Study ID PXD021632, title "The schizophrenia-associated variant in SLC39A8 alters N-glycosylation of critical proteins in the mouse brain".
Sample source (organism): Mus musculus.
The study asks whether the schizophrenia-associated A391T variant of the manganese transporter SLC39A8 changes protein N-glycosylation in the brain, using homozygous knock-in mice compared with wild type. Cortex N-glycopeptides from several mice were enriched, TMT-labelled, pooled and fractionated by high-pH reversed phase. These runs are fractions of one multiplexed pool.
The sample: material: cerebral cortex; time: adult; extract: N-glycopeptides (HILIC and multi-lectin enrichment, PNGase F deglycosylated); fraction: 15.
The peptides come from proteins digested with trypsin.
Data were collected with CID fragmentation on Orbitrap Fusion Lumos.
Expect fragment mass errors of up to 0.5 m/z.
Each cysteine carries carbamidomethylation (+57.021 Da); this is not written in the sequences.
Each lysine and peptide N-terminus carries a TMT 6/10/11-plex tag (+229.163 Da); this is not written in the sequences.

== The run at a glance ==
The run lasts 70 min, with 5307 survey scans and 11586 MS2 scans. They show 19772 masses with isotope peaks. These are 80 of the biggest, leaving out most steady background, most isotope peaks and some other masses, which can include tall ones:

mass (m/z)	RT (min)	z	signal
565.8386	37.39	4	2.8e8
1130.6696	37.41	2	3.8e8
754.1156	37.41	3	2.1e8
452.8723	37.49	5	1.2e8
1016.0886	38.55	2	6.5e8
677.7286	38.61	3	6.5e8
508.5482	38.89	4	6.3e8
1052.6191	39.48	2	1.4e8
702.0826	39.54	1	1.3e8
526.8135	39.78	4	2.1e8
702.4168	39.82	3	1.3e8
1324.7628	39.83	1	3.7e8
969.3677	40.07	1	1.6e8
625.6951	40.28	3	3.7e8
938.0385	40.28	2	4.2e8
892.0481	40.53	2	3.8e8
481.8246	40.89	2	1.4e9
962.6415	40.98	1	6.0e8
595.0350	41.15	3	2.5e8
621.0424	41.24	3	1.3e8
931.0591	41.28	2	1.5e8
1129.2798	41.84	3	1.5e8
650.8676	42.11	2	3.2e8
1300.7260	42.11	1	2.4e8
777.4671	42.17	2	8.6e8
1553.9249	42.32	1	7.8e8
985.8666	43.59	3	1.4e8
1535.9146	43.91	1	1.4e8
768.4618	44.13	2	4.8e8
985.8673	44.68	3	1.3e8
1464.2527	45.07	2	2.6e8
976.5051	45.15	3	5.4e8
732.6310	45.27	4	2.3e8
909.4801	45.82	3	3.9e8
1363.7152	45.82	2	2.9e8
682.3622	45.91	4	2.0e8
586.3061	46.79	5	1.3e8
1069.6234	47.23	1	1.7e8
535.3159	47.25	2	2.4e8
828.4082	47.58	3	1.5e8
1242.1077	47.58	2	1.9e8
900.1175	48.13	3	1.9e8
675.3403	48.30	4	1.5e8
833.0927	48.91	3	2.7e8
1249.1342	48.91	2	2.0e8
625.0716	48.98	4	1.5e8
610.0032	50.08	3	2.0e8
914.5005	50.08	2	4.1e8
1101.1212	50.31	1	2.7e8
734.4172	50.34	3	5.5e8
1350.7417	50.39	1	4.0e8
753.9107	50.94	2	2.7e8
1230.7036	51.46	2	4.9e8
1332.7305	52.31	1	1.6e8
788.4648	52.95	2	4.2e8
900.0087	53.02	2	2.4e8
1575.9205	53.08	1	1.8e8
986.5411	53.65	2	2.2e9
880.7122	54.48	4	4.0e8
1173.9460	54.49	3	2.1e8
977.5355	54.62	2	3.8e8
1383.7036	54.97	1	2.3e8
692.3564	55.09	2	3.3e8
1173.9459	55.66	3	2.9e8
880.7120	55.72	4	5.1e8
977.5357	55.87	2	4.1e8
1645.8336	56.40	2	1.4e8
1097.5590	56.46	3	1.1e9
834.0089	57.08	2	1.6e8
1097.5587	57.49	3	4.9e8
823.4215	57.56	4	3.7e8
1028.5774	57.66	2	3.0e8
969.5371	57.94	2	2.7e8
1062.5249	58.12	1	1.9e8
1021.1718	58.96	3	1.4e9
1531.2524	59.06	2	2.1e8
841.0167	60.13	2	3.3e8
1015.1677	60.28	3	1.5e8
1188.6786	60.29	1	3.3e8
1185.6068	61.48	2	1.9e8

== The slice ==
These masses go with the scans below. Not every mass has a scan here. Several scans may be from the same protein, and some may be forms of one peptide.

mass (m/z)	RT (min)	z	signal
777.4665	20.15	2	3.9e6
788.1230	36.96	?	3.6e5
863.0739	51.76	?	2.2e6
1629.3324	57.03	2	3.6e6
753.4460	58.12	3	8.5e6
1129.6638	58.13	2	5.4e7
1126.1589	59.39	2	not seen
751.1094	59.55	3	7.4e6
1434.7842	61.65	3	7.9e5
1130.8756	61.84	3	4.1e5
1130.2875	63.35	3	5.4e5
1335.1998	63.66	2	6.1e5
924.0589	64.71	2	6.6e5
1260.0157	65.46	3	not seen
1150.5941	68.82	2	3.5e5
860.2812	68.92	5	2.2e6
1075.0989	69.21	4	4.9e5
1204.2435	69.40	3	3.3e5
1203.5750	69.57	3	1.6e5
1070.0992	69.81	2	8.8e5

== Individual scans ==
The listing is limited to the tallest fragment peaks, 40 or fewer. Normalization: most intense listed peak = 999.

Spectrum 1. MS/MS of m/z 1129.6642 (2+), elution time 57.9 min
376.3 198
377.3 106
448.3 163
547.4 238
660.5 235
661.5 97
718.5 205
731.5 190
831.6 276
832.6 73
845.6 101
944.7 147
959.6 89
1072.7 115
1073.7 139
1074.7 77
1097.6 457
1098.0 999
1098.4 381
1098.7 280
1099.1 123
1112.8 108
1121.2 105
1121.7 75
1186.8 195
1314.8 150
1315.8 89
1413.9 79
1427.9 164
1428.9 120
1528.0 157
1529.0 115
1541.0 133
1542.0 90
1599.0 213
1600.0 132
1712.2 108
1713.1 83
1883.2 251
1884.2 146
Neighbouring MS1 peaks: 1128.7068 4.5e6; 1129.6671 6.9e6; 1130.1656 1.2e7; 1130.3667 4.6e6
ID: FAVLANNNLQILNIN(+0.98)K [very likely, 95%]
Fragment annotation: 376.3 [y_1]; 448.3 [b_2]; 547.4 [b_3]; 660.5 [b_4]; 661.5 [b_4 isotope]; 718.5 [y_4]; 731.5 [b_5]; 831.6 [y_5]; 832.6 [y_5 isotope]; 845.6 [b_6]; 944.7 [y_6]; 959.6 [b_7]; 1072.7 [y_7]; 1073.7 [b_8]; 1074.7 [b_8 isotope]; 1186.8 [b_9]; 1314.8 [b_10]; 1315.8 [b_10 isotope]; 1413.9 [y_10]; 1427.9 [b_11]; 1428.9 [b_11 isotope]; 1528.0 [y_11]; 1529.0 [y_11 isotope]; 1541.0 [b_12]; 1542.0 [b_12 isotope]; 1599.0 [y_12]; 1600.0 [y_12 isotope]; 1712.2 [y_13]; 1713.1 [y_13 isotope]; 1883.2 [b_15]; 1884.2 [b_15 isotope]

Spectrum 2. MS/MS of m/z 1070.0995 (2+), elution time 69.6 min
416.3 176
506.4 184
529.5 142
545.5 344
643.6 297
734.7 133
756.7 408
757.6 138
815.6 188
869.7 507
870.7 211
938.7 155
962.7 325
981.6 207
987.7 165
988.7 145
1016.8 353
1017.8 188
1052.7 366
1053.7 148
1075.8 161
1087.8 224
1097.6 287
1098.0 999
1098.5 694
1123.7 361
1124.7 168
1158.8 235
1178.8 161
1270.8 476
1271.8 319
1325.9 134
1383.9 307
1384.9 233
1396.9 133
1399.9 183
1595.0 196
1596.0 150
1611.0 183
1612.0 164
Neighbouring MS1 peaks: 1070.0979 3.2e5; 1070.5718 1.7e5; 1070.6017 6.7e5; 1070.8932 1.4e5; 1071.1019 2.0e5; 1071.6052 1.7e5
ID: SVINLLFAAYTGDVSALR [near certain, 99%]
Fragment annotation: 416.3 [b_2]; 529.5 [b_3]; 545.5 [y_5]; 643.6 [b_4]; 756.7 [b_5]; 757.6 [b_5 isotope]; 869.7 [b_6]; 870.7 [b_6 isotope]; 981.6 [y_9]; 1016.8 [b_7]; 1017.8 [b_7 isotope]; 1052.7 [y_10]; 1053.7 [y_10 isotope]; 1087.8 [b_8]; 1123.7 [y_11]; 1124.7 [y_11 isotope]; 1158.8 [b_9]; 1270.8 [y_12]; 1271.8 [y_12 isotope]; 1383.9 [y_13]; 1384.9 [y_13 isotope]; 1595.0 [b_13]; 1596.0 [b_13 isotope]; 1611.0 [y_15]; 1612.0 [y_15 isotope]

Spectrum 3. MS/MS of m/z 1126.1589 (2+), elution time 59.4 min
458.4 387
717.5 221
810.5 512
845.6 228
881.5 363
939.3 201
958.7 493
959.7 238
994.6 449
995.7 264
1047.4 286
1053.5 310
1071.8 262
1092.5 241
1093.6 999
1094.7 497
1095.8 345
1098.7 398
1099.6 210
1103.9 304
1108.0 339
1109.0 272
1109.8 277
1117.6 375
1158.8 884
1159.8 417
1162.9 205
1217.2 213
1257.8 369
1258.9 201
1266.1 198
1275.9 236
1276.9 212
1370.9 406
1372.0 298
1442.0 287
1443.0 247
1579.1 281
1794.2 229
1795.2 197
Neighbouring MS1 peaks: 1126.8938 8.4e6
ID: IN(+0.98)NTHALVSLLQNLNK [very likely, 90%] / INN(+0.98)THALVSLLQNLNK [long shot, 5%]
The fragments leave the site open.
Fragment annotation, taking the likeliest candidate: 458.4 [b_2]; 717.5 [y_4]; 810.5 [b_5]; 845.6 [y_5]; 881.5 [b_6]; 958.7 [y_6]; 959.7 [y_6 isotope]; 994.6 [b_7]; 995.7 [b_7 isotope]; 1071.8 [y_7]; 1093.6 [b_8]; 1094.7 [b_8 isotope]; 1117.6 [p-18^2+]; 1158.8 [y_8]; 1159.8 [y_8 isotope]; 1257.8 [y_9]; 1258.9 [y_9 isotope]; 1275.9 [b_10-18]; 1276.9 [b_10-18 isotope]; 1370.9 [y_10]; 1372.0 [y_10 isotope]; 1442.0 [y_11]; 1443.0 [y_11 isotope]; 1579.1 [y_12]; 1794.2 [y_14]; 1795.2 [y_14 isotope]

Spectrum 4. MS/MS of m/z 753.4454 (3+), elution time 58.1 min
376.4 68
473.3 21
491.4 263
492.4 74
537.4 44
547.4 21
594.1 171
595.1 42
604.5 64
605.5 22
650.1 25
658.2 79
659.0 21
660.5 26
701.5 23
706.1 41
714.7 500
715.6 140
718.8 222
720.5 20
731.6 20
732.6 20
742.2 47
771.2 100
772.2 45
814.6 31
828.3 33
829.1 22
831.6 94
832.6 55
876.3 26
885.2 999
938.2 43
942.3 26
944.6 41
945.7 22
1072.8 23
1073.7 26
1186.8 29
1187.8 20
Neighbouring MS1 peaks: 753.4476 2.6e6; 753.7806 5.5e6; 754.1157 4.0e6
Same neutral mass as scan 1, at another charge and at about the same time. The peaks in common include scan 1's b_4, b_5, b_8, b_9, y_1, y_5, y_6 and y_7.
ID: FAVLANNNLQILNIN(+0.98)K [very likely, 95%]
Fragment annotation: 376.4 [y_1]; 491.4 [y_2]; 492.4 [y_2 isotope]; 547.4 [b_3]; 594.1 [b_9^2+]; 604.5 [y_3]; 605.5 [y_3 isotope]; 658.2 [b_10^2+]; 660.5 [b_4]; 701.5 [y_4-17]; 714.7 [b_11^2+]; 731.6 [b_5]; 771.2 [b_12^2+]; 814.6 [y_5-17]; 831.6 [y_5]; 832.6 [y_5 isotope]; 944.6 [y_6]; 945.7 [y_6 isotope]; 1072.8 [y_7]; 1073.7 [b_8]; 1186.8 [b_9]; 1187.8 [b_9 isotope]

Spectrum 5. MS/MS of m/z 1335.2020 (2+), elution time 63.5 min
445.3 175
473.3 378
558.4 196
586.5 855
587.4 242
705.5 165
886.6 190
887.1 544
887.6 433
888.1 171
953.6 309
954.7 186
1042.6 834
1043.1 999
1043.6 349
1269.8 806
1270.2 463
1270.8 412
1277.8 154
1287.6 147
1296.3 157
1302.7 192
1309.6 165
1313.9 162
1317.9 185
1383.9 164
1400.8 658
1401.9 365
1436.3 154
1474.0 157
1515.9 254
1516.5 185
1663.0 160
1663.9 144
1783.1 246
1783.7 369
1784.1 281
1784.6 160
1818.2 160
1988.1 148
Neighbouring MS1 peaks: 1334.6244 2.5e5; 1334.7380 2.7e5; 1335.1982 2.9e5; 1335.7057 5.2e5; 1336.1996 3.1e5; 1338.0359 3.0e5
ID: GWLPPNLFN(+0.98)CTSVTFSELK [near certain, 99%]
Fragment annotation: 445.3 [a_2]; 473.3 [b_2]; 558.4 [a_3]; 586.5 [b_3]; 587.4 [b_3 isotope]; 705.5 [y_4]; 953.6 [y_6]; 954.7 [y_6 isotope]; 1042.6 [y_16^2+]; 1269.8 [b_9]; 1383.9 [y_10-17]; 1400.8 [y_10]; 1401.9 [y_10 isotope]; 1515.9 [y_11]; 1663.0 [y_12]; 1663.9 [y_12 isotope]

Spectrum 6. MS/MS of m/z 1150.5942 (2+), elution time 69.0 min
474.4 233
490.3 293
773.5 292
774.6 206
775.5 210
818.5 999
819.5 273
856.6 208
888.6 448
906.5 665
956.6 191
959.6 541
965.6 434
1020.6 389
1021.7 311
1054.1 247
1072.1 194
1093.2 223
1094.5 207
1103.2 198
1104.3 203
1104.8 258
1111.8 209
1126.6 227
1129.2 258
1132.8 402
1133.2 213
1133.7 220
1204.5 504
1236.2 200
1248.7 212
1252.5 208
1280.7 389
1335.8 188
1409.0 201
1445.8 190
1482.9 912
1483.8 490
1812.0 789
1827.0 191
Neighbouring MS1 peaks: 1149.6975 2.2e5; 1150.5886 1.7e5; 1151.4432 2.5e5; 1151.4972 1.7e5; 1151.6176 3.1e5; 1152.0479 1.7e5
ID: LMTQDFWENLYQLTLR [very likely, 90%]
Fragment annotation: 474.4 [b_2]; 775.5 [y_6-18]; 818.5 [b_5]; 819.5 [b_5 isotope]; 888.6 [y_7-18]; 906.5 [y_7]; 965.6 [b_6]; 1020.6 [y_8]; 1021.7 [y_8 isotope]; 1280.7 [b_8]; 1335.8 [y_10]; 1482.9 [y_11]; 1483.8 [y_11 isotope]; 1827.0 [y_14]

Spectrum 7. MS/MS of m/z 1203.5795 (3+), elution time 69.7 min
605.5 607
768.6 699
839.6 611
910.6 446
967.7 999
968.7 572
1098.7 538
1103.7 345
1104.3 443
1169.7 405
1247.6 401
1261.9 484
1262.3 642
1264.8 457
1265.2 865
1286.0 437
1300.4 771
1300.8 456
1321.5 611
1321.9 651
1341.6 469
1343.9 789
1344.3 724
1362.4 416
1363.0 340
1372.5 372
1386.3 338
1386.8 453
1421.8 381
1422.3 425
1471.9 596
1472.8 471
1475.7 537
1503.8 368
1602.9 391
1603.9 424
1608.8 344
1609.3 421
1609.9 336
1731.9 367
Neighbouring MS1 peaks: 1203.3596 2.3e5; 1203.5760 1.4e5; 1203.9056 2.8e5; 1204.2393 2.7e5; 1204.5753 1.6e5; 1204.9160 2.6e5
ID: NNPEYSSFFGVMGASSAMVFSAMGAAYGTAK [very likely, 90%]
Fragment annotation: 605.5 [y_4]; 768.6 [y_5]; 839.6 [y_6]; 910.6 [y_7]; 967.7 [y_8]; 968.7 [y_8 isotope]; 1098.7 [y_9]; 1103.7 [b_19^2+]; 1169.7 [y_10]; 1321.9 [b_23^2+]; 1471.9 [b_11]; 1472.8 [b_11 isotope]; 1602.9 [b_12]; 1603.9 [b_12 isotope]

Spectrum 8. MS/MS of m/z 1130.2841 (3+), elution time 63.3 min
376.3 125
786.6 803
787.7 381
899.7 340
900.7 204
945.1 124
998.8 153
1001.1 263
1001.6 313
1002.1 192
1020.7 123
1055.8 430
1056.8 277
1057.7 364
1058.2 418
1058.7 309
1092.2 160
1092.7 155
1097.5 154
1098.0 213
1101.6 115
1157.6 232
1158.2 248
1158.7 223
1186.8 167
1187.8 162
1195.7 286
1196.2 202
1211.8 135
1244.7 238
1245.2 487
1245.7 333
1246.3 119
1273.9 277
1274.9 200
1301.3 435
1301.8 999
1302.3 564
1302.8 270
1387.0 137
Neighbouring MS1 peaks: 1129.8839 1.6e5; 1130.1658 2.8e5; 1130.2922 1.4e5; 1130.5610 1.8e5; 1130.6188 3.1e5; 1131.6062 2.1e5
ID: ALGNICYDSHSLQ(+0.98)AQLISMGVIPTLVK isolated at M+1 [toss-up, 50%] / ALGNICYDSHSLQAQ(+0.98)LISMGVIPTLVK isolated at M+1 [toss-up, 40%]
Fragment annotation, taking the likeliest candidate: 376.3 [y_1]; 786.6 [y_5]; 787.7 [y_5 isotope]; 899.7 [y_6]; 900.7 [y_6 isotope]; 945.1 [b_15^2+]; 998.8 [y_7]; 1001.6 [b_16^2+]; 1055.8 [y_8]; 1056.8 [y_8 isotope]; 1058.2 [b_17^2+]; 1092.7 [b_18-18^2+]; 1101.6 [b_18^2+]; 1158.2 [b_19-18^2+]; 1186.8 [y_9]; 1195.7 [b_20^2+ or a_9]; 1245.2 [b_21^2+]; 1273.9 [y_10]; 1274.9 [y_10 isotope]; 1301.8 [b_22^2+]; 1387.0 [y_11]

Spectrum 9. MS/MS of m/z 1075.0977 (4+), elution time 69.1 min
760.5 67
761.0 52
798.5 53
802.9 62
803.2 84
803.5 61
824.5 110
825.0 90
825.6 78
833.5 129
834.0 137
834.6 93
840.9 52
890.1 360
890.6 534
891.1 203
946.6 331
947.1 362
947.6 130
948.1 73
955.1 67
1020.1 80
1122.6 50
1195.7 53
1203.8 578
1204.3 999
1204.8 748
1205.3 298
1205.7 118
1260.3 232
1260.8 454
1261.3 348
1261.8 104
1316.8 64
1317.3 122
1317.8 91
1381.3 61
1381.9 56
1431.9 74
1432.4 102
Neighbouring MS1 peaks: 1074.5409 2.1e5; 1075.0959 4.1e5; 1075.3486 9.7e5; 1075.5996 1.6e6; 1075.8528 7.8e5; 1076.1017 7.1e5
ID: LHIVDLSN(+0.98)NSLTQILPGTLIN(+0.98)LTNLTHLYLHNNK [long shot, 10%] / LHIVDLSNN(+0.98)SLTQILPGTLIN(+0.98)LTNLTHLYLHNNK [long shot, 5%] / LHIVDLSN(+0.98)NSLTQILPGTLINLTN(+0.98)LTHLYLHNNK [long shot, 5%] / LHIVDLSNNSLTQ(+0.98)ILPGTLIN(+0.98)LTNLTHLYLHNNK [long shot, 5%]
The fragments leave the site open.
Fragment annotation, taking the likeliest candidate: 798.5 [y_11^2+]; 803.2 [y_19^3+]; 833.5 [b_13^2+]; 890.1 [b_14^2+]; 946.6 [b_15^2+]; 1122.6 [b_8]; 1203.8 [y_19^2+]; 1260.3 [y_20^2+]; 1316.8 [y_21^2+]

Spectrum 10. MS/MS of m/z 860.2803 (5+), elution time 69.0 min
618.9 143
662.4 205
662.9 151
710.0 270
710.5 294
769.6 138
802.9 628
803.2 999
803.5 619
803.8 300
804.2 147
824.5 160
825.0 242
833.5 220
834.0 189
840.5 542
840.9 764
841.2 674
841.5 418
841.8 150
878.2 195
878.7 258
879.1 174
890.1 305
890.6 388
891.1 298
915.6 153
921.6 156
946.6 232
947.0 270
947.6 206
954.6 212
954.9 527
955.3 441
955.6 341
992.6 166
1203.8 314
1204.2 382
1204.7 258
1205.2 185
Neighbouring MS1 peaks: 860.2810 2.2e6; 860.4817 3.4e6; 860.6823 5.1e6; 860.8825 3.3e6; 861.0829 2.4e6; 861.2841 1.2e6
ID: LHIVDLSNN(+0.98)SLTQILPGTLIN(+0.98)LTNLTHLYLHNNK [long shot, 10%] / LHIVDLSN(+0.98)NSLTQILPGTLIN(+0.98)LTNLTHLYLHNNK [long shot, 5%] / LHIVDLSNN(+0.98)SLTQILPGTLINLTN(+0.98)LTHLYLHNNK [long shot, 5%] / LHIVDLSN(+0.98)NSLTQILPGTLINLTN(+0.98)LTHLYLHNNK [long shot, 5%]
The fragments leave the site open.
Fragment annotation, taking the likeliest candidate: 618.9 [b_9^2+]; 662.4 [b_10^2+]; 769.6 [b_12^2+]; 803.2 [y_19^3+]; 833.5 [b_13^2+]; 840.9 [y_20^3+]; 890.1 [b_14^2+]; 946.6 [b_15^2+]; 954.9 [y_23^3+]; 1203.8 [y_19^2+]

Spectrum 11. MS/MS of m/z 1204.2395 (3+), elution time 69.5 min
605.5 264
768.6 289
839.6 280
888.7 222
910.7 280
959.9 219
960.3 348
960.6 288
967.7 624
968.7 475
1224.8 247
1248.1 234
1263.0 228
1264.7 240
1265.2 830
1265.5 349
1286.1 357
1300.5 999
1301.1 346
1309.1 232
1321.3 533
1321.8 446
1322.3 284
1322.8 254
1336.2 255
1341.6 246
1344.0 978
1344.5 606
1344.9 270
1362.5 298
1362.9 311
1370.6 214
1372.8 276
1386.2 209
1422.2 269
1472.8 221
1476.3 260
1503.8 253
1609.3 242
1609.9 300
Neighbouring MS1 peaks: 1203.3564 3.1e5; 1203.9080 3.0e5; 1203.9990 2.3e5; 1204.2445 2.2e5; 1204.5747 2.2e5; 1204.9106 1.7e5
ID: N(+0.98)NPEYSSFFGVMGASSAMVFSAMGAAYGTAK isolated at M+1 [long shot, 30%] / NN(+0.98)PEYSSFFGVMGASSAMVFSAMGAAYGTAK isolated at M+1 [long shot, 25%]
Fragment annotation, taking the likeliest candidate: 605.5 [y_4]; 768.6 [y_5]; 839.6 [y_6]; 910.7 [y_7]; 967.7 [y_8]; 968.7 [y_8 isotope]; 1341.6 [b_24-18^2+]; 1372.8 [y_26-18^2+]; 1386.2 [b_25^2+]; 1472.8 [b_11]

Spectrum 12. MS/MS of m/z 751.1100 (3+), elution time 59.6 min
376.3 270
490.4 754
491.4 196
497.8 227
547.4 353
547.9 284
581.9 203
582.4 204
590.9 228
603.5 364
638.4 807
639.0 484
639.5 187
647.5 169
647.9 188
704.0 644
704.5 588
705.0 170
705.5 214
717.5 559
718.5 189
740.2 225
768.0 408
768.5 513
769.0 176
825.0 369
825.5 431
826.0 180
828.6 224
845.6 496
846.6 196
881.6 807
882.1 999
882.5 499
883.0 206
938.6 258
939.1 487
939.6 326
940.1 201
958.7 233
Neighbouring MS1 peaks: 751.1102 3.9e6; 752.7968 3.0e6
The same neutral mass as scan 3, at another charge and at about the same time. A modification may sit on another residue here, which would move the fragments between the two sites. Shared peaks include that scan's y_4, y_5 and y_6.
ID: INN(+0.98)THALVSLLQNLNK [toss-up, 50%] / IN(+0.98)NTHALVSLLQNLNK [toss-up, 40%]
The fragments leave the site open.
Fragment annotation, taking the likeliest candidate: 376.3 [y_1]; 490.4 [y_2]; 491.4 [y_2 isotope]; 497.8 [b_7^2+]; 547.4 [b_8^2+]; 581.9 [b_9-18^2+]; 590.9 [b_9^2+]; 603.5 [y_3]; 647.5 [b_10^2+]; 704.0 [b_11^2+]; 717.5 [y_4]; 718.5 [y_4 isotope]; 768.0 [b_12^2+]; 825.0 [b_13^2+]; 828.6 [y_5-17]; 845.6 [y_5]; 846.6 [y_5 isotope]; 881.6 [b_6 or b_14^2+]; 938.6 [b_15^2+]; 958.7 [y_6]

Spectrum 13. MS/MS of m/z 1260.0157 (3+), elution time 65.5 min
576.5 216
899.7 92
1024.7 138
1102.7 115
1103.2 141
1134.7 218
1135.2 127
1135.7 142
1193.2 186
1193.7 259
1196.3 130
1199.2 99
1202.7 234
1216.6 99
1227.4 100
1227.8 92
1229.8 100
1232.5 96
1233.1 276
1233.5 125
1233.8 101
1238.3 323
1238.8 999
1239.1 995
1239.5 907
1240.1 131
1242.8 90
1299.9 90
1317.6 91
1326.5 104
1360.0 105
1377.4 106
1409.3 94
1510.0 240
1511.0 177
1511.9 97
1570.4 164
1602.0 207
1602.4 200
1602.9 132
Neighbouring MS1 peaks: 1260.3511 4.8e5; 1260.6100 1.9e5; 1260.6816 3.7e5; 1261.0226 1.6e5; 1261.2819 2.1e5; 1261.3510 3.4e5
ID: WELLQQM(+15.99)NVGTRPIN(+0.98)LEPIFQGYIDSLK [long shot, 30%] / WELLQQM(+15.99)NVGTRPINLEPIFQGYIDSLK isolated at M+1 [long shot, 15%] / WELLQQM(+15.99)N(+0.98)VGTRPINLEPIFQGYIDSLK [long shot, 5%]
Fragment annotation, taking the likeliest candidate: 576.5 [y_3]; 899.7 [b_5]; 1024.7 [y_7]; 1134.7 [y_8-18]; 1135.2 [b_17^2+]; 1196.3 [y_19^2+]; 1299.9 [y_9]; 1510.0 [y_11]; 1511.0 [y_11 isotope]; 1602.0 [b_25^2+]

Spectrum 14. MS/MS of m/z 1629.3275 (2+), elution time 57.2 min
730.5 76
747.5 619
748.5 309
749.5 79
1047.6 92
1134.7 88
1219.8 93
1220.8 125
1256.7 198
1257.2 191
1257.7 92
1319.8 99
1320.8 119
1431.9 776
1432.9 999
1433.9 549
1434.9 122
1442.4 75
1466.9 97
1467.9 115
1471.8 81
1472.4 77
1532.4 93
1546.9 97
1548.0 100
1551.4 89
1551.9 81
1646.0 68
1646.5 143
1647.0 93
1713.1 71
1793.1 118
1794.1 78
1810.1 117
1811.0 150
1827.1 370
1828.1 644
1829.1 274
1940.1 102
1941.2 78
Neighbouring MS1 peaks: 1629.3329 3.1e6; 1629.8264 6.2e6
ID: SGPFGQIFRPDNFVFGQSGAGN(+0.98)NWAK [toss-up, 60%]
Fragment annotation: 730.5 [y_4-17]; 747.5 [y_4]; 748.5 [y_4 isotope]; 1047.6 [y_8]; 1134.7 [y_9]; 1219.8 [b_9]; 1319.8 [y_11]; 1320.8 [y_22^2+]; 1431.9 [b_11]; 1432.9 [b_25-18^2+]; 1466.9 [y_12]; 1713.1 [y_14]; 1810.1 [y_15-17]; 1811.0 [y_15-17 isotope]; 1827.1 [y_15]

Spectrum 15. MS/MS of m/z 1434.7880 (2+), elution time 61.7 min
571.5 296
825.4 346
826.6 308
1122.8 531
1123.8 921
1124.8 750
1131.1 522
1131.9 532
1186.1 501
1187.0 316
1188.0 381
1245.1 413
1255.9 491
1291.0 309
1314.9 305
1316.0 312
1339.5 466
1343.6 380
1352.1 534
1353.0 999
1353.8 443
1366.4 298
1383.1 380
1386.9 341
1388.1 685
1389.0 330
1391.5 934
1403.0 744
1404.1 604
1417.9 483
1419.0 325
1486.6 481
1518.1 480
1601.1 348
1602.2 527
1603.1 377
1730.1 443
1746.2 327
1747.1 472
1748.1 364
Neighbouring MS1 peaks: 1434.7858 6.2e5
ID: LLDFGSLSNLQVTQPTVGMNFK isolated at M+1 [toss-up, 40%] / LLDFGSLSN(+0.98)LQVTQPTVGMNFK [long shot, 15%]
Fragment annotation, taking the likeliest candidate: 571.5 [b_3]; 825.4 [y_5]; 1122.8 [y_8]; 1352.1 [y_10]; 1417.9 [b_11]; 1419.0 [b_11 isotope]; 1746.2 [b_14]

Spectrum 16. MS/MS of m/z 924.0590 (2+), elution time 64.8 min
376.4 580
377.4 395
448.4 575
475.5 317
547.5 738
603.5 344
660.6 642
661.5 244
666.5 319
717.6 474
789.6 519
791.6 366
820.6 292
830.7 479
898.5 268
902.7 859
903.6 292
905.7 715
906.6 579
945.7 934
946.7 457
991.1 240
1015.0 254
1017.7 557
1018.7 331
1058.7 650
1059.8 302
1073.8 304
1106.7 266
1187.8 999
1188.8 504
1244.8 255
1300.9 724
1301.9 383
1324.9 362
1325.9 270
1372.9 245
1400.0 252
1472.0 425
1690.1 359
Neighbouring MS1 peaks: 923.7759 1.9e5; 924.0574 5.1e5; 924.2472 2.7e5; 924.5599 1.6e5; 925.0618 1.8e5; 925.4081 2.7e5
ID: FAVLGLDLWQVK [near certain, 99%]
Fragment annotation: 376.4 [y_1]; 448.4 [b_2]; 475.5 [y_2]; 547.5 [b_3]; 603.5 [y_3]; 660.6 [b_4]; 661.5 [b_4 isotope]; 717.6 [b_5]; 789.6 [y_4]; 830.7 [b_6]; 902.7 [y_5]; 903.6 [y_5 isotope]; 945.7 [b_7]; 946.7 [b_7 isotope]; 1017.7 [y_6]; 1018.7 [y_6 isotope]; 1058.7 [b_8]; 1059.8 [b_8 isotope]; 1187.8 [y_8]; 1188.8 [y_8 isotope]; 1244.8 [b_9]; 1300.9 [y_9]; 1301.9 [y_9 isotope]; 1372.9 [b_10]; 1400.0 [y_10]; 1472.0 [b_11]

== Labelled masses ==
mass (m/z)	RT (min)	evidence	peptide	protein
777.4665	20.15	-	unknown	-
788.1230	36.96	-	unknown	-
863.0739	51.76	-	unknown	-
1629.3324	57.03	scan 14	SGPFGQIFRPDNFVFGQSGAGN(+0.98)NWAK (uncertain)	Tubb4a (or a close relative), if the peptide is right
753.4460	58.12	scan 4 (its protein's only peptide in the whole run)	FAVLANNNLQILNIN(+0.98)K	Ncam2 (rests on one peptide)
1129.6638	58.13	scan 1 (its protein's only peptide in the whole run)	FAVLANNNLQILNIN(+0.98)K	Ncam2 (rests on one peptide)
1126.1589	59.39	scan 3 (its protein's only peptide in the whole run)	IN(+0.98)NTHALVSLLQNLNK (site uncertain)	Cdh13 (rests on one peptide)
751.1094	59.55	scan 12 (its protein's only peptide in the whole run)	INN(+0.98)THALVSLLQNLNK (site uncertain)	Cdh13 (rests on one peptide)
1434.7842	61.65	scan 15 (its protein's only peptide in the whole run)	LLDFGSLSNLQVTQPTVGMNFK isolated at M+1 (only a guess)	Rps17, if the peptide is right (rests on one peptide)
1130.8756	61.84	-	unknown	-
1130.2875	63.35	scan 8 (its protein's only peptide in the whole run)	ALGNICYDSHSLQ(+0.98)AQLISMGVIPTLVK isolated at M+1 (uncertain)	Rap1 GTPase-GDP dissociation stimulator 1 (Q8BKH0) (rests on one peptide)
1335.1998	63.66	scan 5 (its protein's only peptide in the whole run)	GWLPPNLFN(+0.98)CTSVTFSELK	Celsr2 (rests on one peptide)
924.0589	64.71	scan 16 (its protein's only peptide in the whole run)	FAVLGLDLWQVK	Calr (rests on one peptide)
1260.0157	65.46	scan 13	WELLQQM(+15.99)NVGTRPIN(+0.98)LEPIFQGYIDSLK (only a guess)	KRT2 of Homo sapiens (or a close relative), a contaminant, if the peptide is right
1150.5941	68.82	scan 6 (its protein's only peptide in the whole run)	LMTQDFWENLYQLTLR	Scn1a (or a close relative) (rests on one peptide)
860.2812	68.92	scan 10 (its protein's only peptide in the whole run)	LHIVDLSNN(+0.98)SLTQILPGTLIN(+0.98)LTNLTHLYLHNNK (only a guess)	Omg, if the peptide is right (rests on one peptide)
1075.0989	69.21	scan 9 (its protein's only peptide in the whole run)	LHIVDLSN(+0.98)NSLTQILPGTLIN(+0.98)LTNLTHLYLHNNK (only a guess)	Omg, if the peptide is right (rests on one peptide)
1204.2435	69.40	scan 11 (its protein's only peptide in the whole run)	N(+0.98)NPEYSSFFGVMGASSAMVFSAMGAAYGTAK isolated at M+1 (only a guess)	Atp6v0c, if the peptide is right (rests on one peptide)
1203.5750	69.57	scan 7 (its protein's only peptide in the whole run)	NNPEYSSFFGVMGASSAMVFSAMGAAYGTAK	Atp6v0c (rests on one peptide)
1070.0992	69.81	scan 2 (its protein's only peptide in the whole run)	SVINLLFAAYTGDVSALR	Gls (rests on one peptide)